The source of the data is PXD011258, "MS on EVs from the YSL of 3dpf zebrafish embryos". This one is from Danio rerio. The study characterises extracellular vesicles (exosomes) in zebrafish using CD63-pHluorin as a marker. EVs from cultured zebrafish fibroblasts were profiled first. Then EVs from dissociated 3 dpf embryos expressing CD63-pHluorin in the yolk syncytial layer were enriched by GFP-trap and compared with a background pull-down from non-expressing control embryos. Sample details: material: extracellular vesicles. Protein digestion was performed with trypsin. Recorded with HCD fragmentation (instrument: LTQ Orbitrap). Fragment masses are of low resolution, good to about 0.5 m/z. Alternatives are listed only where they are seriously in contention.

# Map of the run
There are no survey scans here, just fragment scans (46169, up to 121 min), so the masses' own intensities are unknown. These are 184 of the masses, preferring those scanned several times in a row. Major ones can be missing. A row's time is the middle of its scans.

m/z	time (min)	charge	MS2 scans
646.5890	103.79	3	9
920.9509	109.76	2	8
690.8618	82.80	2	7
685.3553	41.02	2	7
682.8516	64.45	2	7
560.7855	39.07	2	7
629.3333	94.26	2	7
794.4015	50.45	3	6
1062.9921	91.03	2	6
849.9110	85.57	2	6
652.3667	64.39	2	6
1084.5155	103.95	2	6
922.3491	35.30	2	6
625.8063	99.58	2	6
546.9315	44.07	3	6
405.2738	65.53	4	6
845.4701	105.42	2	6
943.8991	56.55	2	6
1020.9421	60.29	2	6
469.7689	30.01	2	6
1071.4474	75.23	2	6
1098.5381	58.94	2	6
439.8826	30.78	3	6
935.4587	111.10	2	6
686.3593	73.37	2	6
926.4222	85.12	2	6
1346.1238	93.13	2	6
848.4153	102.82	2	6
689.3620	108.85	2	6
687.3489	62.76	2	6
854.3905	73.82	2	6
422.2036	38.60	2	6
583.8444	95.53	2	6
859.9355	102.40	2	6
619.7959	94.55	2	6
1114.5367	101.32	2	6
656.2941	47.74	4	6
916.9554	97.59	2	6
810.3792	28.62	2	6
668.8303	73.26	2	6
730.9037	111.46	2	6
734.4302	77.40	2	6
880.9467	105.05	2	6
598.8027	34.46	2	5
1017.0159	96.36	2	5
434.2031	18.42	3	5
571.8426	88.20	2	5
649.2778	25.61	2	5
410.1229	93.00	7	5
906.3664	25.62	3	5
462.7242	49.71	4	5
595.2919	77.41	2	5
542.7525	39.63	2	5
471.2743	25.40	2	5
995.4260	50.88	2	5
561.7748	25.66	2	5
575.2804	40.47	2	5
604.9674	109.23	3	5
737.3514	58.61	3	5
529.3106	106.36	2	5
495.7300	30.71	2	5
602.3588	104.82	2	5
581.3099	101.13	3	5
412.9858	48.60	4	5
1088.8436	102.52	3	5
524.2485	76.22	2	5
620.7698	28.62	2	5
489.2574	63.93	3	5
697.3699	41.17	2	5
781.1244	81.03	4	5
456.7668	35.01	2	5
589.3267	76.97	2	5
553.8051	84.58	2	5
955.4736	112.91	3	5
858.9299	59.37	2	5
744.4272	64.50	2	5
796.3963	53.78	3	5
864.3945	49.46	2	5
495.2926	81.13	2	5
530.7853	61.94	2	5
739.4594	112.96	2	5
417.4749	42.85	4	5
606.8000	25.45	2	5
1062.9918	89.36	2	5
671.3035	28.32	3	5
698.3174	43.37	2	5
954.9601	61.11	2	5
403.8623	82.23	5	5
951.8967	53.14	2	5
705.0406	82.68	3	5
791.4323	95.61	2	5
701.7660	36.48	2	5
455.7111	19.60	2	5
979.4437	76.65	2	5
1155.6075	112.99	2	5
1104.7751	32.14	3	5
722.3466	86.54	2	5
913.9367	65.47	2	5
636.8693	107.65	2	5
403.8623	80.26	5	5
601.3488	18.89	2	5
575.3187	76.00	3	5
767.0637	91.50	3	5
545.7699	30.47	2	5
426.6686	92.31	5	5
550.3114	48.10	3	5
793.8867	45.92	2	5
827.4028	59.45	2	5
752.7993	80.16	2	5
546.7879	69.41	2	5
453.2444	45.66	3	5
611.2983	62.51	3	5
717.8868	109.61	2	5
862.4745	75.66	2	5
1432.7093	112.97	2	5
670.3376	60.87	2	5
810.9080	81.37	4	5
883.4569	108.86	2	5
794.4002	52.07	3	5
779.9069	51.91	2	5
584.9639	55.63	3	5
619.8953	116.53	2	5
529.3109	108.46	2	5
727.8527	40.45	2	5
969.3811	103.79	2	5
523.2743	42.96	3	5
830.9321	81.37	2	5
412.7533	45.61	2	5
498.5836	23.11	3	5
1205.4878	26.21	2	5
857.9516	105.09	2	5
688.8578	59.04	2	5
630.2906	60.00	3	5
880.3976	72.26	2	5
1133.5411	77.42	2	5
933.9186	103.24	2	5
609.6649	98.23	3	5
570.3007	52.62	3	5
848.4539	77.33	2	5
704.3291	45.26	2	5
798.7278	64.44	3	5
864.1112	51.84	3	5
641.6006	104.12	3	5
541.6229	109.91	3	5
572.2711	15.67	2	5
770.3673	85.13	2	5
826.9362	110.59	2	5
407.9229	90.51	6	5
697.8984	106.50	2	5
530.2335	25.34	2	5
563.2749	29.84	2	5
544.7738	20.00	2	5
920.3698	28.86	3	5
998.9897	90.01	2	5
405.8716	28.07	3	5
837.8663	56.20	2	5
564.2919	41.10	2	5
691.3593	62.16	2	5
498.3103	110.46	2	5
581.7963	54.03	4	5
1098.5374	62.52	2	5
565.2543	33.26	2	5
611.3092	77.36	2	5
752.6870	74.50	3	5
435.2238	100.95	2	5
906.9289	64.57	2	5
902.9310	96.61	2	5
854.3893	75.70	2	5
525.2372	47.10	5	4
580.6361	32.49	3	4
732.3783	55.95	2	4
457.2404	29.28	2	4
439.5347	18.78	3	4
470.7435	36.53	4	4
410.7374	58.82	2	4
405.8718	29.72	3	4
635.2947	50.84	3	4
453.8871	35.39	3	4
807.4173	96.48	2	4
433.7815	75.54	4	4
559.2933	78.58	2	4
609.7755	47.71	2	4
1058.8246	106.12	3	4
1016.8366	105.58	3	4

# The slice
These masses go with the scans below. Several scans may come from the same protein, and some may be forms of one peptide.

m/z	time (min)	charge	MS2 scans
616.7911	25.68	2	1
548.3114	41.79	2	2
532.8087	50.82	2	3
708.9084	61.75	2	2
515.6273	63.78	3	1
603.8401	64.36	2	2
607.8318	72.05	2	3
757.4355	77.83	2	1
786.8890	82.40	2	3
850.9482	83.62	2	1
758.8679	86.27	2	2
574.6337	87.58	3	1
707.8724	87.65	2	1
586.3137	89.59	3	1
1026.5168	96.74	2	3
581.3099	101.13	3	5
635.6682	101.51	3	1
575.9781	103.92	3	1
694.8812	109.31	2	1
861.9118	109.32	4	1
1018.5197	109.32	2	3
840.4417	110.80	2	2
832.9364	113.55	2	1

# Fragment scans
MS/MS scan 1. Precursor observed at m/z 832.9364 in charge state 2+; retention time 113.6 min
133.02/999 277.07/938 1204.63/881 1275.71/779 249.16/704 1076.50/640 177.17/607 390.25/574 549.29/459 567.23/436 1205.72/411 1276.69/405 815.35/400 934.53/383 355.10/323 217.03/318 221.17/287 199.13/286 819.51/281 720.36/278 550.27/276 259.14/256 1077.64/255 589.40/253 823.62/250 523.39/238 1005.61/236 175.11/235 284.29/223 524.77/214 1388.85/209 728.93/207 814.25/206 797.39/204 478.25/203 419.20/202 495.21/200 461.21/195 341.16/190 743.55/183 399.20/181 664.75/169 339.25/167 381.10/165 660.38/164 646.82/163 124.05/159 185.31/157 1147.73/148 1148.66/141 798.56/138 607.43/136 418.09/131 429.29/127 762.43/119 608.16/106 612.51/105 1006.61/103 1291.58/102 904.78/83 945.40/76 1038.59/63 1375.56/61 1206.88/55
Proposed sequence: [Acetyl]-AYLAGAAADVIEFGVR
ID confidence: probable, 85%
Other possibilities: -
Protein: Vitellogenin 1 (vtg1, Q1LWN2)
Peak labels:
175.11 y1
478.25 y4
607.43 y5
720.36 y6
819.51 y7
934.53 y8
1005.61 y9
1076.50 y10
1147.73 y11
1204.63 y12
1275.71 y13
1388.85 y14
277.07 b2
390.25 b3
461.21 b4
589.40 b6
660.38 b7
945.40 b10
259.14 b2-H2O
249.16 a2
1006.61 y9 isotope
1077.64 y10 isotope
1205.72 y12 isotope
1276.69 y13 isotope

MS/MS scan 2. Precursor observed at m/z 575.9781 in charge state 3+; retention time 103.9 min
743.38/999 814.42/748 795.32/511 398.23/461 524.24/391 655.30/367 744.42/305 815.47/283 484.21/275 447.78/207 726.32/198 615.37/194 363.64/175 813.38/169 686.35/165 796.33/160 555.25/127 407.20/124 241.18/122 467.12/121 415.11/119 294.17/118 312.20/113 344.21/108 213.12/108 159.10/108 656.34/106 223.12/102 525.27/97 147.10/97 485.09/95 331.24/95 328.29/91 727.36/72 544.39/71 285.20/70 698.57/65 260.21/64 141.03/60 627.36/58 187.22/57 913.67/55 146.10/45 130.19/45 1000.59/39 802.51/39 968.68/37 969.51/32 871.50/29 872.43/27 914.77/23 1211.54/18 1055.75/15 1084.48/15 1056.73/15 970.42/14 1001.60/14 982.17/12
Proposed sequence: [Delta:H(2)C(2)]-ITAPDMASVAGAANVAIK
ID confidence: probable, 90%
Other possibilities: -
Protein: Vitellogenin 1 (vtg1, Q1LWN2)
Peak labels:
147.10 y1
260.21 y2
331.24 y3
544.39 y5
615.37 y6
686.35 y7
743.38 y8
814.42 y9
913.67 y10
1000.59 y11
241.18 b2
312.20 b3
524.24 b5
655.30 b6
328.29 b6^2+
726.32 b7
813.38 b8
698.57 b15^2+
223.12 b2-H2O
294.17 b3-H2O
795.32 b8-H2O
447.78 b9-H2O^2+
213.12 a2
627.36 a6
525.27 b5 isotope
656.34 b6 isotope
727.36 b7 isotope
744.42 y8 isotope
796.33 b8-H2O isotope
815.47 y9 isotope
914.77 y10 isotope
1001.60 y11 isotope

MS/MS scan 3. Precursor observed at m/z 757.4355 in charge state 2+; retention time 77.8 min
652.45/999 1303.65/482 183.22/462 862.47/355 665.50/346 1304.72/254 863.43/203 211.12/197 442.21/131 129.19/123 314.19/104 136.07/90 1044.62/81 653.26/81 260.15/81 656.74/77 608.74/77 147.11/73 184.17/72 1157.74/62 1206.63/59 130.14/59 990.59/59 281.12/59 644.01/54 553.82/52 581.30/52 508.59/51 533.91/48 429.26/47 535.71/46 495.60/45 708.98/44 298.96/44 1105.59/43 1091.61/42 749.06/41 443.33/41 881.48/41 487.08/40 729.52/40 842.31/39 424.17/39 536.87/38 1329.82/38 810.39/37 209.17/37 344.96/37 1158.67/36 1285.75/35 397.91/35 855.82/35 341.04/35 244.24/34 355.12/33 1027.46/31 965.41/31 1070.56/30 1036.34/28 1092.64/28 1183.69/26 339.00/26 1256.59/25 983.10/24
Proposed sequence: [Delta:H(2)C(2)]-ALPTDKPLASAYLK
ID confidence: probable, 85%
Other possibilities: -
Protein: Vitellogenin 1 (vtg1, Q1LWN2)
Peak labels:
147.11 y1
260.15 y2
581.30 y5
862.47 y8
990.59 y9
1105.59 y10
1206.63 y11
1303.65 y12
708.98 y13^2+
211.12 b2
1091.61 b11
129.19 y1-H2O
1285.75 y12-H2O
183.22 a2
136.07 imm Y
863.43 y8 isotope
1092.64 b11 isotope
1304.72 y12 isotope

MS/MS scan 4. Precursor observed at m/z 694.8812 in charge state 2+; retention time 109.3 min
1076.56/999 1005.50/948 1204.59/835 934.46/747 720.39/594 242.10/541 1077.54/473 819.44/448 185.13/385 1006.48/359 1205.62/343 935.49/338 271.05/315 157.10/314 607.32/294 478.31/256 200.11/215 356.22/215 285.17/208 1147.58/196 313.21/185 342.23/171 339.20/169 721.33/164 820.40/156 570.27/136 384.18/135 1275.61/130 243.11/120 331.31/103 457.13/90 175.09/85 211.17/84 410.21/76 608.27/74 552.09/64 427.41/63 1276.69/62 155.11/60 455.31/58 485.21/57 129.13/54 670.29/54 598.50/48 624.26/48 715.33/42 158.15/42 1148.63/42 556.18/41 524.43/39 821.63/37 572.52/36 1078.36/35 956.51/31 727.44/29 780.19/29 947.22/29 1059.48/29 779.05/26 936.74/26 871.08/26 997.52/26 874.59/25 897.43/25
Compared with scan 1, the neutral mass is about 276.11 Da lighter. The peaks in common include scan 1's y6, y7, y8, y9, y10, y11, y12 and y13. Moved by the same mass: that scan's b4 to 185.13 (b2 here), b6 to 313.21 (b4 here), b7 to 384.18 (b5 here).
Proposed sequence: LAGAAADVIEFGVR
ID confidence: confident, 99%
Other possibilities: -
Protein: Vitellogenin 1 (vtg1, Q1LWN2)
Peak labels:
175.09 y1
331.31 y3
478.31 y4
607.32 y5
720.39 y6
819.44 y7
410.21 y7^2+
934.46 y8
1005.50 y9
1076.56 y10
1147.58 y11
1204.59 y12
1275.61 y13
185.13 b2
242.10 b3
313.21 b4
384.18 b5
455.31 b6
570.27 b7
1059.48 y10-NH3
285.17 a4
356.22 a5
157.10 a2 or y1-H2O
608.27 y5 isotope
721.33 y6 isotope
820.40 y7 isotope
935.49 y8 isotope
1006.48 y9 isotope
1077.54 y10 isotope
1148.63 y11 isotope
1205.62 y12 isotope
1276.69 y13 isotope

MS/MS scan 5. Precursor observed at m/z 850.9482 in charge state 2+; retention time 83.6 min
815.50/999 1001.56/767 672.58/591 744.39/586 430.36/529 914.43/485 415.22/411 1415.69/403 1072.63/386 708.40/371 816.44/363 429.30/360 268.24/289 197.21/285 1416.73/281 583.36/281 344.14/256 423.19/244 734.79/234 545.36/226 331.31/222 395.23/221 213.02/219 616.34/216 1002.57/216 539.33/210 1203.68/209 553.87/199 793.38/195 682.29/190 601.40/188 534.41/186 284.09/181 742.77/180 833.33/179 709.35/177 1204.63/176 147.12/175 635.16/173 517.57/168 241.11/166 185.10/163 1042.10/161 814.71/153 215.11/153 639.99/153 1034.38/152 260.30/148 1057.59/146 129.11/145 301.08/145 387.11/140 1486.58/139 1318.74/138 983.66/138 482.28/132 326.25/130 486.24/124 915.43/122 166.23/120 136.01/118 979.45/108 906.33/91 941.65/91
Against scan 2, the neutral mass is about 25.03 Da lighter. Shared peaks include that scan's y1, y2 and y3.
Proposed sequence: ITAPDMASVAGAAN[Deamidated]VAIK
ID confidence: confident, 99%
Other possibilities: -
Protein: Vitellogenin 1 (vtg1, Q1LWN2)
Peak labels:
147.12 y1
260.30 y2
331.31 y3
430.36 y4
545.36 y5
616.34 y6
744.39 y8
815.50 y9
914.43 y10
1001.56 y11
1072.63 y12
1203.68 y13
1318.74 y14
1415.69 y15
708.40 y15^2+
215.11 b2
129.11 y1-H2O
197.21 b2-H2O
268.24 b3-H2O
682.29 b7-H2O
601.40 a6
1057.59 a12
816.44 y9 isotope
915.43 y10 isotope
1002.57 y11 isotope
1204.63 y13 isotope
1416.73 y15 isotope

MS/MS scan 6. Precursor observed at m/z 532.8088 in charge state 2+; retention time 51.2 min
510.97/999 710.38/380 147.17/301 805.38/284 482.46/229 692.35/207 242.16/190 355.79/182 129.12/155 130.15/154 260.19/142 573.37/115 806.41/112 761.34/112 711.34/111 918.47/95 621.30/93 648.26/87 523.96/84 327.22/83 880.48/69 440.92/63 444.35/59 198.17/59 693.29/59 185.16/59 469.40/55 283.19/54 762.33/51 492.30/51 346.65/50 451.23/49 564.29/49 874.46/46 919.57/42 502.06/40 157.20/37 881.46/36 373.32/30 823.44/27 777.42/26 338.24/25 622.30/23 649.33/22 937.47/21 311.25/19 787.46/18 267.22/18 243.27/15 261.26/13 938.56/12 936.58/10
Proposed sequence: [Delta:H(2)C(2)]-TGGIHEALLK
ID confidence: likely, 80%
Other possibilities: -
Protein: Vitellogenin 1 (vtg1, Q1LWN2), if the peptide is right
Peak labels:
147.17 y1
260.19 y2
373.32 y3
444.35 y4
573.37 y5
710.38 y6
355.79 y6^2+
823.44 y7
880.48 y8
440.92 y8^2+
937.47 y9
469.40 y9^2+
185.16 b2
242.16 b3
492.30 b5
621.30 b6
692.35 b7
805.38 b8
918.47 b9
129.12 y1-H2O
787.46 b8-H2O
157.20 a2
327.22 a4
777.42 a8
523.96 precursor-H2O^2+
622.30 b6 isotope
693.29 b7 isotope
711.34 y6 isotope
806.41 b8 isotope
881.46 y8 isotope
938.56 y9 isotope

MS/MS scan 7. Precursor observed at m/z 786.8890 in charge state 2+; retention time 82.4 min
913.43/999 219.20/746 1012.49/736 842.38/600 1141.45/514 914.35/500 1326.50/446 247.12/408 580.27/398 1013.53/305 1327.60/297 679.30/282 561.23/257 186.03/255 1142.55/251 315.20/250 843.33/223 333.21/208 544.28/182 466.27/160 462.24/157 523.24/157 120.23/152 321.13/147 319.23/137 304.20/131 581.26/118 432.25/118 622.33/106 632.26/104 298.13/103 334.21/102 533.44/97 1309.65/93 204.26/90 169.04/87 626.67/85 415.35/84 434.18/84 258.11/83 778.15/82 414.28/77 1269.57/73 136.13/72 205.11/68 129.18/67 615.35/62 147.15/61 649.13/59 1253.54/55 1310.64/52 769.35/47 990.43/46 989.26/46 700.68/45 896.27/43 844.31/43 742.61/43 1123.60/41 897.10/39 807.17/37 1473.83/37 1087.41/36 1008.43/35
Proposed sequence: VFGQEVAYVNFD[Carbamidomethyl]K
ID confidence: likely, 70%
Other possibilities: -
Protein: Vitellogenin 1 (vtg1, Q1LWN2), if the peptide is right
Peak labels:
147.15 y1
319.23 y2
466.27 y3
580.27 y4
679.30 y5
842.38 y6
913.43 y7
1012.49 y8
1141.45 y9
1269.57 y10
1326.50 y11
1473.83 y12
247.12 b2
304.20 b3
432.25 b4
561.23 b5
129.18 y1-H2O
1123.60 y9-H2O
1309.65 y11-NH3
414.28 b4-H2O
544.28 b5-NH3
219.20 a2
778.15 precursor-H2O^2+
120.23 imm F
136.13 imm Y
581.26 y4 isotope
843.33 y6 isotope
914.35 y7 isotope
1013.53 y8 isotope
1142.55 y9 isotope
1310.64 y11-NH3 isotope
1327.60 y11 isotope

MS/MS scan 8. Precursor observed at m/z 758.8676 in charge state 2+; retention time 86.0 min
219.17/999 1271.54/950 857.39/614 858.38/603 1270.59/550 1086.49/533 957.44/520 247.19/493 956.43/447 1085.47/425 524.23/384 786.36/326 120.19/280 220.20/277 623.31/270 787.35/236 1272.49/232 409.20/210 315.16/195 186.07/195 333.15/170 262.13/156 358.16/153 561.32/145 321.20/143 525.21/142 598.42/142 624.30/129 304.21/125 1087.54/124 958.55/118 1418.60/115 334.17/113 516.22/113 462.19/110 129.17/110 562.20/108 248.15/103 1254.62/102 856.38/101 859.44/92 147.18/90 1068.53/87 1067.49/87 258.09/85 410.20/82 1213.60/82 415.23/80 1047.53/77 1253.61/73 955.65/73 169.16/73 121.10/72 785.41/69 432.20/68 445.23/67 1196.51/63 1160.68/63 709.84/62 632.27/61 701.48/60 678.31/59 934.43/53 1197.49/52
Proposed sequence: VFGQEVAYVN[Deamidated]FDK
ID confidence: confident, 98%
Other possibilities: -
Protein: Vitellogenin 1 (vtg1, Q1LWN2)
Peak labels:
147.18 y1
262.13 y2
409.20 y3
524.23 y4
623.31 y5
786.36 y6
857.39 y7
956.43 y8
1085.47 y9
1213.60 y10
1270.59 y11
247.19 b2
304.21 b3
432.20 b4
561.32 b5
129.17 y1-H2O
1067.49 y9-H2O
1068.53 y9-NH3
1196.51 y10-NH3
598.42 y10-H2O^2+
1253.61 y11-NH3
415.23 b4-NH3
219.17 a2
632.27 a6
120.19 imm F
410.20 y3 isotope
525.21 y4 isotope
624.30 y5 isotope
1197.49 y10-NH3 isotope

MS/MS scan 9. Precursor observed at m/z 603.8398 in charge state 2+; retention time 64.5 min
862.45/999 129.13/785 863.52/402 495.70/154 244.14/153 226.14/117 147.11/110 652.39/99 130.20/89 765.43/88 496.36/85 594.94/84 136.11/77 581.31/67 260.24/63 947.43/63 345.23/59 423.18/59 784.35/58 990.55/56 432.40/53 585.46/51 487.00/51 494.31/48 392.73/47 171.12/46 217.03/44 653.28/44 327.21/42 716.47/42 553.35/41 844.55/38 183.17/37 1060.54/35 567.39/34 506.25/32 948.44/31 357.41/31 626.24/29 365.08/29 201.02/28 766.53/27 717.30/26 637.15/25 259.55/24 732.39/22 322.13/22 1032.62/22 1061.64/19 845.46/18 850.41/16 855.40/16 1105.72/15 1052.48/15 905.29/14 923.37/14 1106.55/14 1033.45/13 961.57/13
Against scan 3, this peptide measures about 307.19 Da lighter. The peaks in common include that scan's y1, y2, y5, y8 and y9. Shifted by that mass: scan 3's b11 to 784.35 (b8 here).
Proposed sequence: TDKPLASAYLK
ID confidence: confident, 99%
Other possibilities: -
Protein: Vitellogenin 1 (vtg1, Q1LWN2)
Peak labels:
147.11 y1
260.24 y2
423.18 y3
494.31 y4
581.31 y5
652.39 y6
765.43 y7
862.45 y8
990.55 y9
495.70 y9^2+
553.35 y10^2+
217.03 b2
345.23 b3
626.24 b6
784.35 b8
947.43 b9
1060.54 b10
129.13 y1-H2O
844.55 y8-H2O
327.21 b3-H2O
1032.62 a10
594.94 precursor-H2O^2+
136.11 imm Y
653.28 y6 isotope
863.52 y8 isotope
948.44 b9 isotope
1061.64 b10 isotope

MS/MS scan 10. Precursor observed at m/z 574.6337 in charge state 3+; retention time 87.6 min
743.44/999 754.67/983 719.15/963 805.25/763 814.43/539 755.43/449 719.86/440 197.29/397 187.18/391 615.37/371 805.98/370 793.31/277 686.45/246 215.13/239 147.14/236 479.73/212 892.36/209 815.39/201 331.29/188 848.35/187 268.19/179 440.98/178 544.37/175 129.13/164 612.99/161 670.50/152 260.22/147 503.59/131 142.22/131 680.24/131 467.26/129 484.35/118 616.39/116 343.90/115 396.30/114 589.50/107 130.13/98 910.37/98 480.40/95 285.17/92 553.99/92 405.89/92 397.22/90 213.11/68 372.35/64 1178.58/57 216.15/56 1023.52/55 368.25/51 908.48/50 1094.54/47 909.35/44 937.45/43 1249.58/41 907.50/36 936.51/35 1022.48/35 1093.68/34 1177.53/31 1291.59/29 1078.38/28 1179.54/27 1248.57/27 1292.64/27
Proposed sequence: no confident match

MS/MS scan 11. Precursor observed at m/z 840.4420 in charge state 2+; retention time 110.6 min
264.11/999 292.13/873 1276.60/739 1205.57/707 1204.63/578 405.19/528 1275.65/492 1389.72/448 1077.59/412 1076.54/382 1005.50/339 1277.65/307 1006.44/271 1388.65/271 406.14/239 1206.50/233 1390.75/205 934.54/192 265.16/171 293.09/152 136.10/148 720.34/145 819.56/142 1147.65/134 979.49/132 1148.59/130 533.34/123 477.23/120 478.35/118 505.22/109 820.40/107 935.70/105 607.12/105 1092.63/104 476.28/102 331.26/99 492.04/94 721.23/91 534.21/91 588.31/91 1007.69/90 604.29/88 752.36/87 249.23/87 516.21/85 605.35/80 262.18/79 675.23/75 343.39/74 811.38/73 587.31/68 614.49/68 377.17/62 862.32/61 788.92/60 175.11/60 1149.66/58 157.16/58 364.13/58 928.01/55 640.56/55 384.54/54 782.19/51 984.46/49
Compared with scan 1, this peptide measures about 15.01 Da heavier. Recurring here: that scan's y6, y7, y8, y9, y10, y11, y12 and y13. Moved by the same mass: scan 1's b2 to 292.13, b3 to 405.19, b4 to 476.28, b6 to 604.29, b7 to 675.23.
Proposed sequence: [Carbamidomethyl]-AYLAGAAADVIEFGVR
ID confidence: likely, 65%
Other possibilities: -
Protein: Vitellogenin 1 (vtg1, Q1LWN2), if the peptide is right
Peak labels:
175.11 y1
331.26 y3
720.34 y6
819.56 y7
934.54 y8
1005.50 y9
1076.54 y10
1147.65 y11
1204.63 y12
1275.65 y13
292.13 b2
405.19 b3
476.28 b4
533.34 b5
604.29 b6
675.23 b7
157.16 y1-H2O
516.21 b5-NH3
587.31 b6-NH3
264.11 a2
377.17 a3
505.22 a5
1388.65 y14 or b14-H2O
136.10 imm Y
935.70 y8 isotope
1006.44 y9 isotope

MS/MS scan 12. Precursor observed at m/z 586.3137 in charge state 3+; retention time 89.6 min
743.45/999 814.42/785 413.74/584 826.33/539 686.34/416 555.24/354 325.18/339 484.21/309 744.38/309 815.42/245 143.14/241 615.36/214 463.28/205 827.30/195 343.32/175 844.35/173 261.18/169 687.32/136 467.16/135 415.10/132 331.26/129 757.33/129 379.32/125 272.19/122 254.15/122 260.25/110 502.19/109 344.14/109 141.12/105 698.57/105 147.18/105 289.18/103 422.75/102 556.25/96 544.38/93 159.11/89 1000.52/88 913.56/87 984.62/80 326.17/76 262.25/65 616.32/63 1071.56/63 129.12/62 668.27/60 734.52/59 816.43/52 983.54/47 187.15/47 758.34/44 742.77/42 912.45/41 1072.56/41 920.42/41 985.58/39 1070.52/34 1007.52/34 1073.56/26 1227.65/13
Against scan 2, the neutral mass is about 31.01 Da heavier. The peaks in common include that scan's y2, y3, y5, y6, y8, y9, y10 and y11. Shifted by that mass: scan 2's b2 to 272.19, b3 to 343.32, b5 to 555.24, b7 to 757.33, b8 to 844.35.
Proposed sequence: [Carbamidomethyl]-ITAPDMASVAGAANVAIK
ID confidence: likely, 70%
Other possibilities: -
Protein: Vitellogenin 1 (vtg1, Q1LWN2), if the peptide is right
Peak labels:
147.18 y1
260.25 y2
331.26 y3
544.38 y5
615.36 y6
743.45 y8
814.42 y9
913.56 y10
1000.52 y11
272.19 b2
343.32 b3
555.24 b5
757.33 b7
379.32 b7^2+
844.35 b8
422.75 b8^2+
129.12 y1-H2O
983.54 y11-NH3
734.52 y16-H2O^2+
254.15 b2-H2O
325.18 b3-H2O
668.27 b6-H2O
826.33 b8-H2O
463.28 b9-H2O^2+
143.14 a1
686.34 b6 or y7
556.25 b5 isotope
616.32 y6 isotope
744.38 y8 isotope
758.34 b7 isotope
815.42 y9 isotope
827.30 b8-H2O isotope

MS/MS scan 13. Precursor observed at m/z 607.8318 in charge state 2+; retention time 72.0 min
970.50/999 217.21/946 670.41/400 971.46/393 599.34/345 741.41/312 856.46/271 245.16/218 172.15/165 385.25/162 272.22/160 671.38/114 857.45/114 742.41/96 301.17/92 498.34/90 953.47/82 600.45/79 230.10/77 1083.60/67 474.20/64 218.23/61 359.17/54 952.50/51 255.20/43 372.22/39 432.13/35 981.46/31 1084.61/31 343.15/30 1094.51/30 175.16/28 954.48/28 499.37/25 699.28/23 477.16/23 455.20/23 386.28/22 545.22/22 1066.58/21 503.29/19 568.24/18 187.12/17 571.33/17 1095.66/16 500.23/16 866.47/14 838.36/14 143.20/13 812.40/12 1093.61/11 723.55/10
Proposed sequence: MINDAATILPR
ID confidence: confident, 99%
Other possibilities: -
Protein: Vitellogenin 1 (vtg1, Q1LWN2)
Peak labels:
175.16 y1
272.22 y2
385.25 y3
498.34 y4
599.34 y5
670.41 y6
741.41 y7
856.46 y8
970.50 y9
1083.60 y10
245.16 b2
359.17 b3
474.20 b4
545.22 b5
255.20 y2-NH3
952.50 y9-H2O
953.47 y9-NH3
1066.58 y10-NH3
699.28 b7-H2O
812.40 b8-H2O
217.21 a2
386.28 y3 isotope
499.37 y4 isotope
600.45 y5 isotope
671.38 y6 isotope
742.41 y7 isotope
857.45 y8 isotope
954.48 y9-NH3 isotope
971.46 y9 isotope
1084.61 y10 isotope

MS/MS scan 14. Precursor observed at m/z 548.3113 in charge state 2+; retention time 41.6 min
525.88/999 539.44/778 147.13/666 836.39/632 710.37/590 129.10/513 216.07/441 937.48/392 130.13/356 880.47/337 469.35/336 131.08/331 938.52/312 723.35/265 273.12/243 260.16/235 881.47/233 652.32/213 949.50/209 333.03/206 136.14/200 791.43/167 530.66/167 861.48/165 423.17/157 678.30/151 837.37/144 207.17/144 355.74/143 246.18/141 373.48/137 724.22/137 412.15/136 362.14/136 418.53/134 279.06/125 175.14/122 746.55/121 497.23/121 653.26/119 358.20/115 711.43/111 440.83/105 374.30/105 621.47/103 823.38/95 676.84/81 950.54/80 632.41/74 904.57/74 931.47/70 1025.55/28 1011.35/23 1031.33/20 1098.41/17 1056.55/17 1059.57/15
Proposed sequence: [Carbamidomethyl]-TGGIHEALLK
ID confidence: possible, 55%
Other possibilities: -
Protein: Vitellogenin 1 (vtg1, Q1LWN2), if the peptide is right
Peak labels:
147.13 y1
260.16 y2
710.37 y6
355.74 y6^2+
823.38 y7
412.15 y7^2+
880.47 y8
440.83 y8^2+
937.48 y9
469.35 y9^2+
216.07 b2
273.12 b3
652.32 b6
723.35 b7
362.14 b7^2+
836.39 b8
949.50 b9
129.10 y1-H2O
931.47 b9-H2O
358.20 a4
539.44 precursor-H2O^2+
653.26 b6 isotope
711.43 y6 isotope
724.22 b7 isotope
837.37 b8 isotope
881.47 y8 isotope
950.54 b9 isotope

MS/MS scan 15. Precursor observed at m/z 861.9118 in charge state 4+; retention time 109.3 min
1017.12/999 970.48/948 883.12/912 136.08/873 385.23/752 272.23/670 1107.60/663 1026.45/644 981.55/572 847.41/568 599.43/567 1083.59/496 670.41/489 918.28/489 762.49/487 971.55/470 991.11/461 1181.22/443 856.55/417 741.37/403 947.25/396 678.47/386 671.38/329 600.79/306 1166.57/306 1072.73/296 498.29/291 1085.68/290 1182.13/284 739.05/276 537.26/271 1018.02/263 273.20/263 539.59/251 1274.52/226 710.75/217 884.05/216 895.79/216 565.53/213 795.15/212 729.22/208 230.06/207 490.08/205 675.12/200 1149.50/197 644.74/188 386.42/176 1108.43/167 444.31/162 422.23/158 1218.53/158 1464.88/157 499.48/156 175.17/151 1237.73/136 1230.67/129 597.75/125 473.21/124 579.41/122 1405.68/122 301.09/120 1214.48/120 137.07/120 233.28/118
Against scan 13, the neutral mass is about 2229.97 Da heavier. The peaks in common include scan 13's y3, y4, y5, y6, y7, y8, y9 and y10.
Proposed sequence: AFQMDYYYTPLMIGAAGSAYM[Oxidation]INDAATILPR
ID confidence: possible, 60%
Other possibilities: AFQMDYYYTPLM[Oxidation]IGAAGSAYMINDAATILPR [unlikely, 15%]; AFQM[Oxidation]DYYYTPLMIGAAGSAYMINDAATILPR [unlikely, 10%]
Protein: Vitellogenin 1 (vtg1, Q1LWN2)
Peak labels for the leading candidate:
175.17 y1
272.23 y2
385.23 y3
498.29 y4
599.43 y5
670.41 y6
741.37 y7
856.55 y8
970.48 y9
1083.59 y10
1230.67 y11
947.25 b17^2+
991.11 b18^2+
1026.45 y20^2+ or b19^2+
136.08 imm Y
386.42 y3 isotope
971.55 y9 isotope

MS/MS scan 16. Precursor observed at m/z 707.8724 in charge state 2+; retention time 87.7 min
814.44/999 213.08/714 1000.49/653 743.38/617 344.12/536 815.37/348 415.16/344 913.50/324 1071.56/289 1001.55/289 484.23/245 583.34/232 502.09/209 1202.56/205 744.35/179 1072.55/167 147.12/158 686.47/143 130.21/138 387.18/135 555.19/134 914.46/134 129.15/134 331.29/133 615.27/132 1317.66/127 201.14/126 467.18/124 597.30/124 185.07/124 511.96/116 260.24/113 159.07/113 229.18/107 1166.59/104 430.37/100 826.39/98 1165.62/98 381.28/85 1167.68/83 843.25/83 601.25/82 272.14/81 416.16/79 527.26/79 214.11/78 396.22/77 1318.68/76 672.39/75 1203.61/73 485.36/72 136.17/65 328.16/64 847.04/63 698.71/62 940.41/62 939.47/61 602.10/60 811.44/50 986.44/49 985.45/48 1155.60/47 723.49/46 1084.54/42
Relative to scan 5, the neutral mass is about 286.15 Da lighter. The peaks in common include scan 5's y1, y2, y3 and y4.
Proposed sequence: PDMASVAGAANVAIK
ID confidence: confident, 99%
Other possibilities: -
Protein: Vitellogenin 1 (vtg1, Q1LWN2)
Peak labels:
147.12 y1
260.24 y2
331.29 y3
430.37 y4
615.27 y6
686.47 y7
743.38 y8
814.44 y9
913.50 y10
1000.49 y11
1071.56 y12
1202.56 y13
1317.66 y14
213.08 b2
344.12 b3
415.16 b4
502.09 b5
601.25 b6
672.39 b7
985.45 b11
1084.54 b12
1155.60 b13
129.15 y1-H2O
597.30 y6-H2O
484.23 b5-H2O
583.34 b6-H2O
185.07 a2
387.18 a4
698.71 precursor-H2O^2+
416.16 b4 isotope
485.36 b5-H2O isotope
744.35 y8 isotope
815.37 y9 isotope
914.46 y10 isotope
1001.55 y11 isotope
1072.55 y12 isotope
1203.61 y13 isotope
1318.68 y14 isotope

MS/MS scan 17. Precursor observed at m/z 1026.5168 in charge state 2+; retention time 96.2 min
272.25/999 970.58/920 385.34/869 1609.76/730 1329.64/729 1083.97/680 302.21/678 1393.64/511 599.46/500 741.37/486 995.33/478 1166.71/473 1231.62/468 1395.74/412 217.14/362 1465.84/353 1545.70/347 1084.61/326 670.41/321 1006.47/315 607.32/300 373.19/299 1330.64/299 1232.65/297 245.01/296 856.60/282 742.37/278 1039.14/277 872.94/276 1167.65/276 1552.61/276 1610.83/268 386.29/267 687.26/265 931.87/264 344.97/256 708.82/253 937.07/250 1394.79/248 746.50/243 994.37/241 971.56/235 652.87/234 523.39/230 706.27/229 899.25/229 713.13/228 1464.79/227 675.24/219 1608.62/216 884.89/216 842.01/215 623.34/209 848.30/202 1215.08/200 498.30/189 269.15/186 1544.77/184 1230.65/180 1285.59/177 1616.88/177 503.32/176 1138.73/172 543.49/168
Against scan 13, this peptide measures about 837.37 Da heavier. Shared peaks include scan 13's y2, y3, y4, y5, y6, y7, y8 and y9.
Proposed sequence: MIGAAGSAYM[Oxidation]INDAATILPR
ID confidence: confident, 99%
Other possibilities: -
Protein: Vitellogenin 1 (vtg1, Q1LWN2)
Peak labels:
272.25 y2
385.34 y3
498.30 y4
599.46 y5
670.41 y6
741.37 y7
856.60 y8
970.58 y9
1230.65 y11
1393.64 y12
1464.79 y13
302.21 b3
373.19 b4
217.14 a2
386.29 y3 isotope
742.37 y7 isotope
971.56 y9 isotope
1394.79 y12 isotope

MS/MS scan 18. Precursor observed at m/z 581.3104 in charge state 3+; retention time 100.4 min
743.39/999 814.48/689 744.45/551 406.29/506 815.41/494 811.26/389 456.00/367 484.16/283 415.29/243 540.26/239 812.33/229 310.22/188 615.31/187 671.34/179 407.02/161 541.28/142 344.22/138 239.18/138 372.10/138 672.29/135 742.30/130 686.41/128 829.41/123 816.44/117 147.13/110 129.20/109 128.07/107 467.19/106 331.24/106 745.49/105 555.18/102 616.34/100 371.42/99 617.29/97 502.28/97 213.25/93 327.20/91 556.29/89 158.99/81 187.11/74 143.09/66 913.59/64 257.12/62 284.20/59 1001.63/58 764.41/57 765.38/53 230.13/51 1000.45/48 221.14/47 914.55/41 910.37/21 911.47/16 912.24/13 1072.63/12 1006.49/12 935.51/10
Against scan 2, the neutral mass is about 16.00 Da heavier. Shared peaks include scan 2's y1, y3, y6, y7, y8, y9, y10 and y11. Shifted by that mass: that scan's b2 to 257.12, b5 to 540.26, b6 to 671.34, b7 to 742.30, b8 to 829.41.
Proposed sequence: [Acetyl]-ITAPDMASVAGAANVAIK
ID confidence: probable, 85%
Other possibilities: -
Protein: Vitellogenin 1 (vtg1, Q1LWN2)
Peak labels:
147.13 y1
331.24 y3
615.31 y6
686.41 y7
743.39 y8
814.48 y9
913.59 y10
1000.45 y11
257.12 b2
213.25 b4^2+
540.26 b5
671.34 b6
742.30 b7
829.41 b8
415.29 b8^2+
239.18 b2-H2O
310.22 b3-H2O
811.26 b8-H2O
910.37 b9-H2O
456.00 b9-H2O^2+
128.07 a1
129.20 y1-H2O or b2^2+
616.34 y6 isotope
744.45 y8 isotope
812.33 b8-H2O isotope
914.55 y10 isotope

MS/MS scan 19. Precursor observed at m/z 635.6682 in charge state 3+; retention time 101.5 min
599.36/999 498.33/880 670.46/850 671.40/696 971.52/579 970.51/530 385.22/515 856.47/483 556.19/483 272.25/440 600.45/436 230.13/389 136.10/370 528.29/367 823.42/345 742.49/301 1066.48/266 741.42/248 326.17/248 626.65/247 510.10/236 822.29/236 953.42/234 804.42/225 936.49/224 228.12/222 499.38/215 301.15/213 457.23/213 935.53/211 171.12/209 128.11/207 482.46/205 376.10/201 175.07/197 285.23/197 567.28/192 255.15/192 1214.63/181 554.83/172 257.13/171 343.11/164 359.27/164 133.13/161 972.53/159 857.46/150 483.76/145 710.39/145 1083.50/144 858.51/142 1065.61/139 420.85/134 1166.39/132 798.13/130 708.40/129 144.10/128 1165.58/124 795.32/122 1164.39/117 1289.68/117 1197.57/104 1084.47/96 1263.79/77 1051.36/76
Against scan 13, this peptide measures about 690.33 Da heavier. The peaks in common include scan 13's y3, y4, y5, y6, y7, y8, y9 and y10. Shifted by that mass: scan 13's b2 to 935.53 (b10 here), b4 to 1164.39 (b12 here).
Proposed sequence: IGAAGSAYMINDAATILPR
ID confidence: confident, 99%
Other possibilities: -
Protein: Vitellogenin 1 (vtg1, Q1LWN2)
Peak labels:
175.07 y1
272.25 y2
385.22 y3
498.33 y4
599.36 y5
670.46 y6
741.42 y7
856.47 y8
970.51 y9
1083.50 y10
1214.63 y11
171.12 b2
457.23 b6
528.29 b7
822.29 b9
935.53 b10
1164.39 b12
255.15 y2-NH3
1065.61 y10-H2O
1197.57 y11-NH3
823.42 y16-H2O^2+
136.10 imm Y
499.38 y4 isotope
600.45 y5 isotope
857.46 y8 isotope
1084.47 y10 isotope

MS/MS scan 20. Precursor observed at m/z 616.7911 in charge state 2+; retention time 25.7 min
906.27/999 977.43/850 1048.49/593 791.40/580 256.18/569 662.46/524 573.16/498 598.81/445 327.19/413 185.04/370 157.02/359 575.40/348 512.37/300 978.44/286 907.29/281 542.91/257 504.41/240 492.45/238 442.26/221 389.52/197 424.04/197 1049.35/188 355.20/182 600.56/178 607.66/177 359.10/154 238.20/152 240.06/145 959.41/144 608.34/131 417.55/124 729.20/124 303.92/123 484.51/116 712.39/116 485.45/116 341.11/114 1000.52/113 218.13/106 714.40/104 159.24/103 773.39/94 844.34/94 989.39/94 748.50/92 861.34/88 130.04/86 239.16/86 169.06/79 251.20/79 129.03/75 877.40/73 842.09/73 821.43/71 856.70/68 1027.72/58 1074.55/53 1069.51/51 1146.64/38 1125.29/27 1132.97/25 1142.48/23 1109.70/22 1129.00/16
Proposed sequence: SPAADESADRIT
ID confidence: confident, 99%
Other possibilities: -
Protein: Vitellogenin 1 (vtg1, Q1LWN2)
Peak labels:
389.52 y3
504.41 y4
575.40 y5
662.46 y6
791.40 y7
906.27 y8
977.43 y9
1048.49 y10
573.16 y11^2+
185.04 b2
256.18 b3
327.19 b4
442.26 b5
729.20 b8
844.34 b9
1000.52 b10
773.39 y7-H2O
959.41 y9-H2O
238.20 b3-H2O
424.04 b5-H2O
157.02 a2
607.66 precursor-H2O^2+
907.29 y8 isotope
978.44 y9 isotope
1049.35 y10 isotope

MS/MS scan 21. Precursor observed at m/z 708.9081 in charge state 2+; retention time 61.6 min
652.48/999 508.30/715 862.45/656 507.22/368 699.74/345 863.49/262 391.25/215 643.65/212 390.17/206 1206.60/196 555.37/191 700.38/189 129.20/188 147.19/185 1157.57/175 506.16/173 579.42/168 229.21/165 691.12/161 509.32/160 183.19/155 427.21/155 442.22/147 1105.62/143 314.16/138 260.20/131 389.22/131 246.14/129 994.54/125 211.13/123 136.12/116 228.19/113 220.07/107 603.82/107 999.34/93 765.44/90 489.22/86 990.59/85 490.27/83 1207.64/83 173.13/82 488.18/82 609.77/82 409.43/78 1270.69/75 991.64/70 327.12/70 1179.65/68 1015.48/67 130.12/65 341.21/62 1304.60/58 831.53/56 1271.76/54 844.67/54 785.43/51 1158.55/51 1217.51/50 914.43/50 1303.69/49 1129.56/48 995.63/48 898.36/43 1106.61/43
Relative to scan 9, the neutral mass is about 210.14 Da heavier. The peaks in common include that scan's y1, y2, y8 and y9. Moved by the same mass: scan 9's b2 to 427.21 (b4 here), b3 to 555.37 (b5 here), b8 to 994.54 (b10 here), b9 to 1157.57 (b11 here), b10 to 1270.69 (b12 here).
Proposed sequence: LPTDKPLASAYLK
ID confidence: confident, 99%
Other possibilities: -
Protein: Vitellogenin 1 (vtg1, Q1LWN2)
Peak labels:
147.19 y1
260.20 y2
862.45 y8
990.59 y9
1105.62 y10
1206.60 y11
603.82 y11^2+
1303.69 y12
211.13 b2
427.21 b4
555.37 b5
994.54 b10
1157.57 b11
579.42 b11^2+
1270.69 b12
129.20 y1-H2O
844.67 y8-H2O
409.43 b4-H2O
183.19 a2
1129.56 a11
652.48 y6 or b6
765.44 y7 or b7
699.74 precursor-H2O^2+
136.12 imm Y
863.49 y8 isotope
995.63 b10 isotope
1106.61 y10 isotope
1158.55 b11 isotope
1207.64 y11 isotope
1271.76 b12 isotope

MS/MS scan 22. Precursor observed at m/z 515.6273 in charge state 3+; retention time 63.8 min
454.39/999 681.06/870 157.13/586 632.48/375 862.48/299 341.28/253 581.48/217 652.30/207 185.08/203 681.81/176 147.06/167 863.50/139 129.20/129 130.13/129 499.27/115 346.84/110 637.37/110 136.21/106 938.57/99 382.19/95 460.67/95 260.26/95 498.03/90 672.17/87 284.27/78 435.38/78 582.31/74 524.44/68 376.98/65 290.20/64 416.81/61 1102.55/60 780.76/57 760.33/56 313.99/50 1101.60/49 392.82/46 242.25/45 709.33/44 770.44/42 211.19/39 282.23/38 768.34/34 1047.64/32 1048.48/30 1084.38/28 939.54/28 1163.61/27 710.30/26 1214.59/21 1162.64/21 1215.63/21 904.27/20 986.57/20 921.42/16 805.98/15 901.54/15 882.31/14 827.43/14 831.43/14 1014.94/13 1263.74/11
Compared with scan 3, this peptide measures about 31.00 Da heavier. Recurring here: that scan's y1, y2 and y8.
Proposed sequence: ALPTDK[Carbamidomethyl]PLASAYLK
ID confidence: likely, 70%
Other possibilities: -
Protein: Vitellogenin 1 (vtg1, Q1LWN2), if the peptide is right
Peak labels:
147.06 y1
260.26 y2
652.30 y6
862.48 y8
1047.64 y9
524.44 y9^2+
1162.64 y10
1263.74 y11
632.48 y11^2+
681.06 y12^2+
454.39 y12^3+
185.08 b2
282.23 b3
157.13 a2
581.48 y5 or y10^2+
863.50 y8 isotope

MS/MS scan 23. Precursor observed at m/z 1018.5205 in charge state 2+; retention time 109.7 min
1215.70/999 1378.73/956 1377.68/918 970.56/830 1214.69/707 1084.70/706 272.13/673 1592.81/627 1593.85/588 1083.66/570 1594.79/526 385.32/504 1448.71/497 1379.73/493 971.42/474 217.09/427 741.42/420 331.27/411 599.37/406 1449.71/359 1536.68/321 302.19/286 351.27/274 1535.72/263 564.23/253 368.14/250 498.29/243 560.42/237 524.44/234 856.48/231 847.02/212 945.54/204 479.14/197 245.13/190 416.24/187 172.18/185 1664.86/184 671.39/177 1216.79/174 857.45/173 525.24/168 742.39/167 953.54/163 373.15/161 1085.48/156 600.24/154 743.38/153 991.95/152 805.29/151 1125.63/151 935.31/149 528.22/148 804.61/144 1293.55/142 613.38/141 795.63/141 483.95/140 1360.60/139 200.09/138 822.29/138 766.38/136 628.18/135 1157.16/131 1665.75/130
Compared with scan 17, this peptide measures about 15.99 Da lighter. The peaks in common include scan 17's b4, y2, y3, y4, y5, y7, y8 and y9. Moved by the same mass: that scan's y11 to 1214.69, y12 to 1377.68, y13 to 1448.71.
Proposed sequence: MIGAAGSAYMINDAATILPR
ID confidence: confident, 99%
Other possibilities: -
Protein: Vitellogenin 1 (vtg1, Q1LWN2)
Peak labels:
272.13 y2
385.32 y3
498.29 y4
599.37 y5
741.42 y7
856.48 y8
970.56 y9
1083.66 y10
1214.69 y11
1377.68 y12
1448.71 y13
1535.72 y14
1592.81 y15
245.13 b2
302.19 b3
373.15 b4
822.29 b9
368.14 y3-NH3
1360.60 y12-NH3
935.31 b10-H2O
217.09 a2
416.24 a5
953.54 y9-NH3 or b10
600.24 y5 isotope
742.39 y7 isotope
971.42 y9 isotope
1378.73 y12 isotope
1449.71 y13 isotope
1593.85 y15 isotope

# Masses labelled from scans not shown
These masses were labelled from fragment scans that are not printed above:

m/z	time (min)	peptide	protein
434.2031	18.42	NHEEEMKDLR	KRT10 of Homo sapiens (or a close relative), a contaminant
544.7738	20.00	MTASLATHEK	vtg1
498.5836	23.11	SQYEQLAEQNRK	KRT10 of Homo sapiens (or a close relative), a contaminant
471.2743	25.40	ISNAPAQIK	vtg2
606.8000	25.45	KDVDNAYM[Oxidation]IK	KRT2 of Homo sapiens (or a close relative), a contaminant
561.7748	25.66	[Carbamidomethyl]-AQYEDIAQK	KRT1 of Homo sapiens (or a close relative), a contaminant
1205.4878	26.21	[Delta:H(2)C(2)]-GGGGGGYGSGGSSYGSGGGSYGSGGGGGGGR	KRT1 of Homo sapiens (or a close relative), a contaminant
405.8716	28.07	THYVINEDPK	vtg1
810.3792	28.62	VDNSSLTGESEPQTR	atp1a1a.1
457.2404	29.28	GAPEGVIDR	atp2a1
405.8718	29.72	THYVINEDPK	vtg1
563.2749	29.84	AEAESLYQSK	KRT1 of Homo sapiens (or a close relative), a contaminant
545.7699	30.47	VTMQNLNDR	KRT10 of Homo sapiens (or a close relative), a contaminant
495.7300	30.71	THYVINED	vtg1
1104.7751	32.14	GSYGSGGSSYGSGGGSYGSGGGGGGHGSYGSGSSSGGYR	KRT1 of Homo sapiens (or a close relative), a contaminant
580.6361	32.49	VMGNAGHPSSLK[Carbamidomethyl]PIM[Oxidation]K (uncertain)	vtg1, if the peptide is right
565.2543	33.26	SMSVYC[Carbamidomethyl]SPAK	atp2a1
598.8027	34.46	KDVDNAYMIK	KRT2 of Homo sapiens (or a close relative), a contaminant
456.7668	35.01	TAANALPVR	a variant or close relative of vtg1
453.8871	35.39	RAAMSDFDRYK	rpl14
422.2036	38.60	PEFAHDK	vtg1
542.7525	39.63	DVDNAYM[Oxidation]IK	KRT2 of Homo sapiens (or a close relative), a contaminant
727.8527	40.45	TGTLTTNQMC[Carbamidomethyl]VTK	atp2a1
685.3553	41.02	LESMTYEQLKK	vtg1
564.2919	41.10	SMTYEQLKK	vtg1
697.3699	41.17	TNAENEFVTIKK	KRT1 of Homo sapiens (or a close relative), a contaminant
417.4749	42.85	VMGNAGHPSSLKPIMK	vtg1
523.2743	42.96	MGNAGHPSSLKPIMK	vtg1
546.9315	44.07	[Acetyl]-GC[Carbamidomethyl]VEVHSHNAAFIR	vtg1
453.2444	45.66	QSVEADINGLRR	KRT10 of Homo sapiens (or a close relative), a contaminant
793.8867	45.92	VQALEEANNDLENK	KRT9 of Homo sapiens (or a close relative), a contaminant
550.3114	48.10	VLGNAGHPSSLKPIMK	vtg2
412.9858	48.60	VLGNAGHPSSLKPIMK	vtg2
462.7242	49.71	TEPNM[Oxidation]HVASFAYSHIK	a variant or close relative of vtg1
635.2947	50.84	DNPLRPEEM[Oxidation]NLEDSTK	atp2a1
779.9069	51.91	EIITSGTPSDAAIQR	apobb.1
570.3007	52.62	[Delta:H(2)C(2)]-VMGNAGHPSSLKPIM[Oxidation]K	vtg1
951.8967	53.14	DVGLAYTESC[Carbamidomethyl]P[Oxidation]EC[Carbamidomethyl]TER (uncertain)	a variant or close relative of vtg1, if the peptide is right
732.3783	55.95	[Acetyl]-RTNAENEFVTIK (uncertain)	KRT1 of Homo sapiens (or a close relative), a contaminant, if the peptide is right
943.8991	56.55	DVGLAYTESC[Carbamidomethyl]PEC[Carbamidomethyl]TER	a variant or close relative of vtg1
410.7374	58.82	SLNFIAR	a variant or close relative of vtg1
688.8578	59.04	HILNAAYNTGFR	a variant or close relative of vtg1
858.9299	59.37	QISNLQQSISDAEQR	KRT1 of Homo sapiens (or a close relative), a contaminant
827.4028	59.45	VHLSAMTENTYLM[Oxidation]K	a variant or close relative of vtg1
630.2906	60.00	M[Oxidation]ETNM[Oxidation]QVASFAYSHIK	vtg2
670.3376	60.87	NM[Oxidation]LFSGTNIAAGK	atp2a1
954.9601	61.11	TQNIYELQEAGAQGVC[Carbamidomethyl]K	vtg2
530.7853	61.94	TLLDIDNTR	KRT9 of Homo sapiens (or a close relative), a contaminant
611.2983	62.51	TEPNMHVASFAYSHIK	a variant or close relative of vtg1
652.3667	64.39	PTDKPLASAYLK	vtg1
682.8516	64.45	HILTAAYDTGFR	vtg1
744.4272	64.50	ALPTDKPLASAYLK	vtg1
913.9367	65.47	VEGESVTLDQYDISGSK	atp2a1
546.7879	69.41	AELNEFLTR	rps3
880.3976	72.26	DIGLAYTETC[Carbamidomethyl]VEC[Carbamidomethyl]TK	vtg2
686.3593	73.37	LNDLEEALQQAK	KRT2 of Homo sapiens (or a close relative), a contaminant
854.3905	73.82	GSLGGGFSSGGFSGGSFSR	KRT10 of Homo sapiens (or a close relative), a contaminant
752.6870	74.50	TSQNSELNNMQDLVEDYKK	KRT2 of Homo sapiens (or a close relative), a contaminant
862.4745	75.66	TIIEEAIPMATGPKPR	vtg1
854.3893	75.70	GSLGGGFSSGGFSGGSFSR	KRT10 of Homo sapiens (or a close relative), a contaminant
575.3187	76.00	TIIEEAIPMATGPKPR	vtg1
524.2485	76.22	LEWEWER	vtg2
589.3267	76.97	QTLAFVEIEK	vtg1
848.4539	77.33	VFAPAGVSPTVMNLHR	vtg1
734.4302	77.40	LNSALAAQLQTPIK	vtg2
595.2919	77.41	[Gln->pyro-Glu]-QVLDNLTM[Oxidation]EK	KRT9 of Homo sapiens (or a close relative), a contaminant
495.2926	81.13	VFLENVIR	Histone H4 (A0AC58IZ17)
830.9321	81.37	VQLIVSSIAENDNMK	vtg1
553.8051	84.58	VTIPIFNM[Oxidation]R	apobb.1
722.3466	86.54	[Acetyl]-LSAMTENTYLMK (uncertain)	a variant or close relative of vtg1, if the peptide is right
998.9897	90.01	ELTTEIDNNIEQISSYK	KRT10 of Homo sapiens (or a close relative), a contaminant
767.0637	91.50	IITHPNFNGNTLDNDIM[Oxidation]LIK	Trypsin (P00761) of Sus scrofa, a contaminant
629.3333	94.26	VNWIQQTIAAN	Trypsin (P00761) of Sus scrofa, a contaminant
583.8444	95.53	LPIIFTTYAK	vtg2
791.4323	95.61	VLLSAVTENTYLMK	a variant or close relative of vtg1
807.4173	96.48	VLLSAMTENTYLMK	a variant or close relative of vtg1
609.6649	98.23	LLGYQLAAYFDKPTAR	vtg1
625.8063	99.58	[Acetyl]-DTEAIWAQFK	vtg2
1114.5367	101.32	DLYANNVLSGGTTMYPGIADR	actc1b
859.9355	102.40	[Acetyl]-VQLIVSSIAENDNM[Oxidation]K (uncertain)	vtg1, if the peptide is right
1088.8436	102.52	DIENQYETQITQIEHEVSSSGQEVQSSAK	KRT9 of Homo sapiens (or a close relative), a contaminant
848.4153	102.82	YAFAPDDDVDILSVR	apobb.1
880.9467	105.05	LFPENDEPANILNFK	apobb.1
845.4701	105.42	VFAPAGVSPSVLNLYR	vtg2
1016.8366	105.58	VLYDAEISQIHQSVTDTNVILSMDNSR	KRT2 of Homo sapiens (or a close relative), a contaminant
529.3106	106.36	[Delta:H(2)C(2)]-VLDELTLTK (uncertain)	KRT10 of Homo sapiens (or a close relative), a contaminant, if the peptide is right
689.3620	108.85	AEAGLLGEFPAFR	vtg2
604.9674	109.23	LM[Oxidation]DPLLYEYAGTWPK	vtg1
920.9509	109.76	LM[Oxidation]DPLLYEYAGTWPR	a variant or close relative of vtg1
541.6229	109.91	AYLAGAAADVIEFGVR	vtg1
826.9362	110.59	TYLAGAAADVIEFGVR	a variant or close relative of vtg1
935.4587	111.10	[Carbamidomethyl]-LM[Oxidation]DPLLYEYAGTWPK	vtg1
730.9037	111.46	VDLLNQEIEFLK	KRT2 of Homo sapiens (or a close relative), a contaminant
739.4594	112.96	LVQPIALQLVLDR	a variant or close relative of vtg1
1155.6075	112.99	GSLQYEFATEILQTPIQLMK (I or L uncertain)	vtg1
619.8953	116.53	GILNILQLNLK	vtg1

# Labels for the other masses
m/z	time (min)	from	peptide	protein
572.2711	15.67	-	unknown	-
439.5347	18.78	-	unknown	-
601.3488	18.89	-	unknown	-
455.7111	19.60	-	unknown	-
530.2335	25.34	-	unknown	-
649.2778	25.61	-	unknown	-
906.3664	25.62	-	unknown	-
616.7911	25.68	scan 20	SPAADESADRIT	vtg1
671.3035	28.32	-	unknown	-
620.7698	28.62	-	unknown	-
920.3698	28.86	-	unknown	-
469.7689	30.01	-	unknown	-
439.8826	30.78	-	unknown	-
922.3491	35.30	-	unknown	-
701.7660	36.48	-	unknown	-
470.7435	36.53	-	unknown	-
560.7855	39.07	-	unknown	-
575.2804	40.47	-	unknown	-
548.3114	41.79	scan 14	[Carbamidomethyl]-TGGIHEALLK (uncertain)	vtg1, if the peptide is right
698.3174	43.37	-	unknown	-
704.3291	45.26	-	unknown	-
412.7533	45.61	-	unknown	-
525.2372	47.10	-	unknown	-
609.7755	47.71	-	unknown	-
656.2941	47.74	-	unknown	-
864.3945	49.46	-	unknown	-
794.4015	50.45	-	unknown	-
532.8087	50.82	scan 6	[Delta:H(2)C(2)]-TGGIHEALLK (uncertain)	vtg1, if the peptide is right
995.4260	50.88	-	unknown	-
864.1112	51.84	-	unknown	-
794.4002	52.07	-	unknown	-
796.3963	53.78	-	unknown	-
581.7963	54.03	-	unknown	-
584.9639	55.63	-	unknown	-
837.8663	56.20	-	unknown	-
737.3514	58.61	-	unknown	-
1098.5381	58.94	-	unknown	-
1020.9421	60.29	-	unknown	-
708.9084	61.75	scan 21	LPTDKPLASAYLK	vtg1
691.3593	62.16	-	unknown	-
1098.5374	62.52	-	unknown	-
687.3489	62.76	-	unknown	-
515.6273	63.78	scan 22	ALPTDK[Carbamidomethyl]PLASAYLK (uncertain)	vtg1, if the peptide is right
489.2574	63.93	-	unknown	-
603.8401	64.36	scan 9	TDKPLASAYLK	vtg1
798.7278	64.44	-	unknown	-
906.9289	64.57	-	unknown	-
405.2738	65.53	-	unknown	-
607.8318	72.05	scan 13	MINDAATILPR	vtg1
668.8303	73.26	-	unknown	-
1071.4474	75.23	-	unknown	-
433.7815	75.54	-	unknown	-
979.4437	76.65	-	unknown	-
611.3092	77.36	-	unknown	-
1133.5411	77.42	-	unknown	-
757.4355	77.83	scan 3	[Delta:H(2)C(2)]-ALPTDKPLASAYLK	vtg1
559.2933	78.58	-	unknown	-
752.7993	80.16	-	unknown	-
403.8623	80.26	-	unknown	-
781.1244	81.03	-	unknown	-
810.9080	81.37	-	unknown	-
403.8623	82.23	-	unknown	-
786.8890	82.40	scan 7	VFGQEVAYVNFD[Carbamidomethyl]K (uncertain)	vtg1, if the peptide is right
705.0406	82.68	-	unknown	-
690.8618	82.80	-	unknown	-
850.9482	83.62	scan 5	ITAPDMASVAGAAN[Deamidated]VAIK	vtg1
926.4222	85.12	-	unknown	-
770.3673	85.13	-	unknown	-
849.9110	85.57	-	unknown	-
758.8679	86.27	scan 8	VFGQEVAYVN[Deamidated]FDK	vtg1
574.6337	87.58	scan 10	unknown	-
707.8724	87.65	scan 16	PDMASVAGAANVAIK	vtg1
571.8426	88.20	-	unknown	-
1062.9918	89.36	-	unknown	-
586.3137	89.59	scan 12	[Carbamidomethyl]-ITAPDMASVAGAANVAIK (uncertain)	vtg1, if the peptide is right
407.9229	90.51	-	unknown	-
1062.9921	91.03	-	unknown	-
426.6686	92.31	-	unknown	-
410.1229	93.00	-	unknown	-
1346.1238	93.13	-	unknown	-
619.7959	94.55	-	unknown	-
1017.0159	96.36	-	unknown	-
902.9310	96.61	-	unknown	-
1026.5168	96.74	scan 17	MIGAAGSAYM[Oxidation]INDAATILPR	vtg1
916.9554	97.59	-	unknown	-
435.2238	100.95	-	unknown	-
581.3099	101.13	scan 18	[Acetyl]-ITAPDMASVAGAANVAIK	vtg1
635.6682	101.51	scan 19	IGAAGSAYMINDAATILPR	vtg1
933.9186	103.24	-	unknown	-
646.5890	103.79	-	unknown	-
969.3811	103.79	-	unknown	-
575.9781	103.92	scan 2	[Delta:H(2)C(2)]-ITAPDMASVAGAANVAIK	vtg1
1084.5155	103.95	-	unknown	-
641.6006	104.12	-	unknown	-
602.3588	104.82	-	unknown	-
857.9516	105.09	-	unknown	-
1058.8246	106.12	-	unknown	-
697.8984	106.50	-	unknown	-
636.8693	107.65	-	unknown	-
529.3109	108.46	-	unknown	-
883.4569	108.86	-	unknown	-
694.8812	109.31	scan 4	LAGAAADVIEFGVR	vtg1
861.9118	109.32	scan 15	AFQMDYYYTPLMIGAAGSAYM[Oxidation]INDAATILPR (site uncertain)	vtg1
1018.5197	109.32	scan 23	MIGAAGSAYMINDAATILPR	vtg1
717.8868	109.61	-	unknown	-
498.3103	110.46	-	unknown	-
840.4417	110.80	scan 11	[Carbamidomethyl]-AYLAGAAADVIEFGVR (uncertain)	vtg1, if the peptide is right
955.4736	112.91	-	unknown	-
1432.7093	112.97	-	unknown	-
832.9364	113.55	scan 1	[Acetyl]-AYLAGAAADVIEFGVR	vtg1

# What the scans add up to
- Scans 1, 2, 3, 4, 5, 8, 9, 13, 15, 16, 17, 18, 19, 20, 21 and 23: 13 peptides of Vitellogenin 1 (vtg1, Q1LWN2). These scans cover residues 597-614, 630-660, 668-683, 694-705 and 719-745 of its 1362 residues. Scans 6, 7, 11, 12, 14 and 22 may belong here too.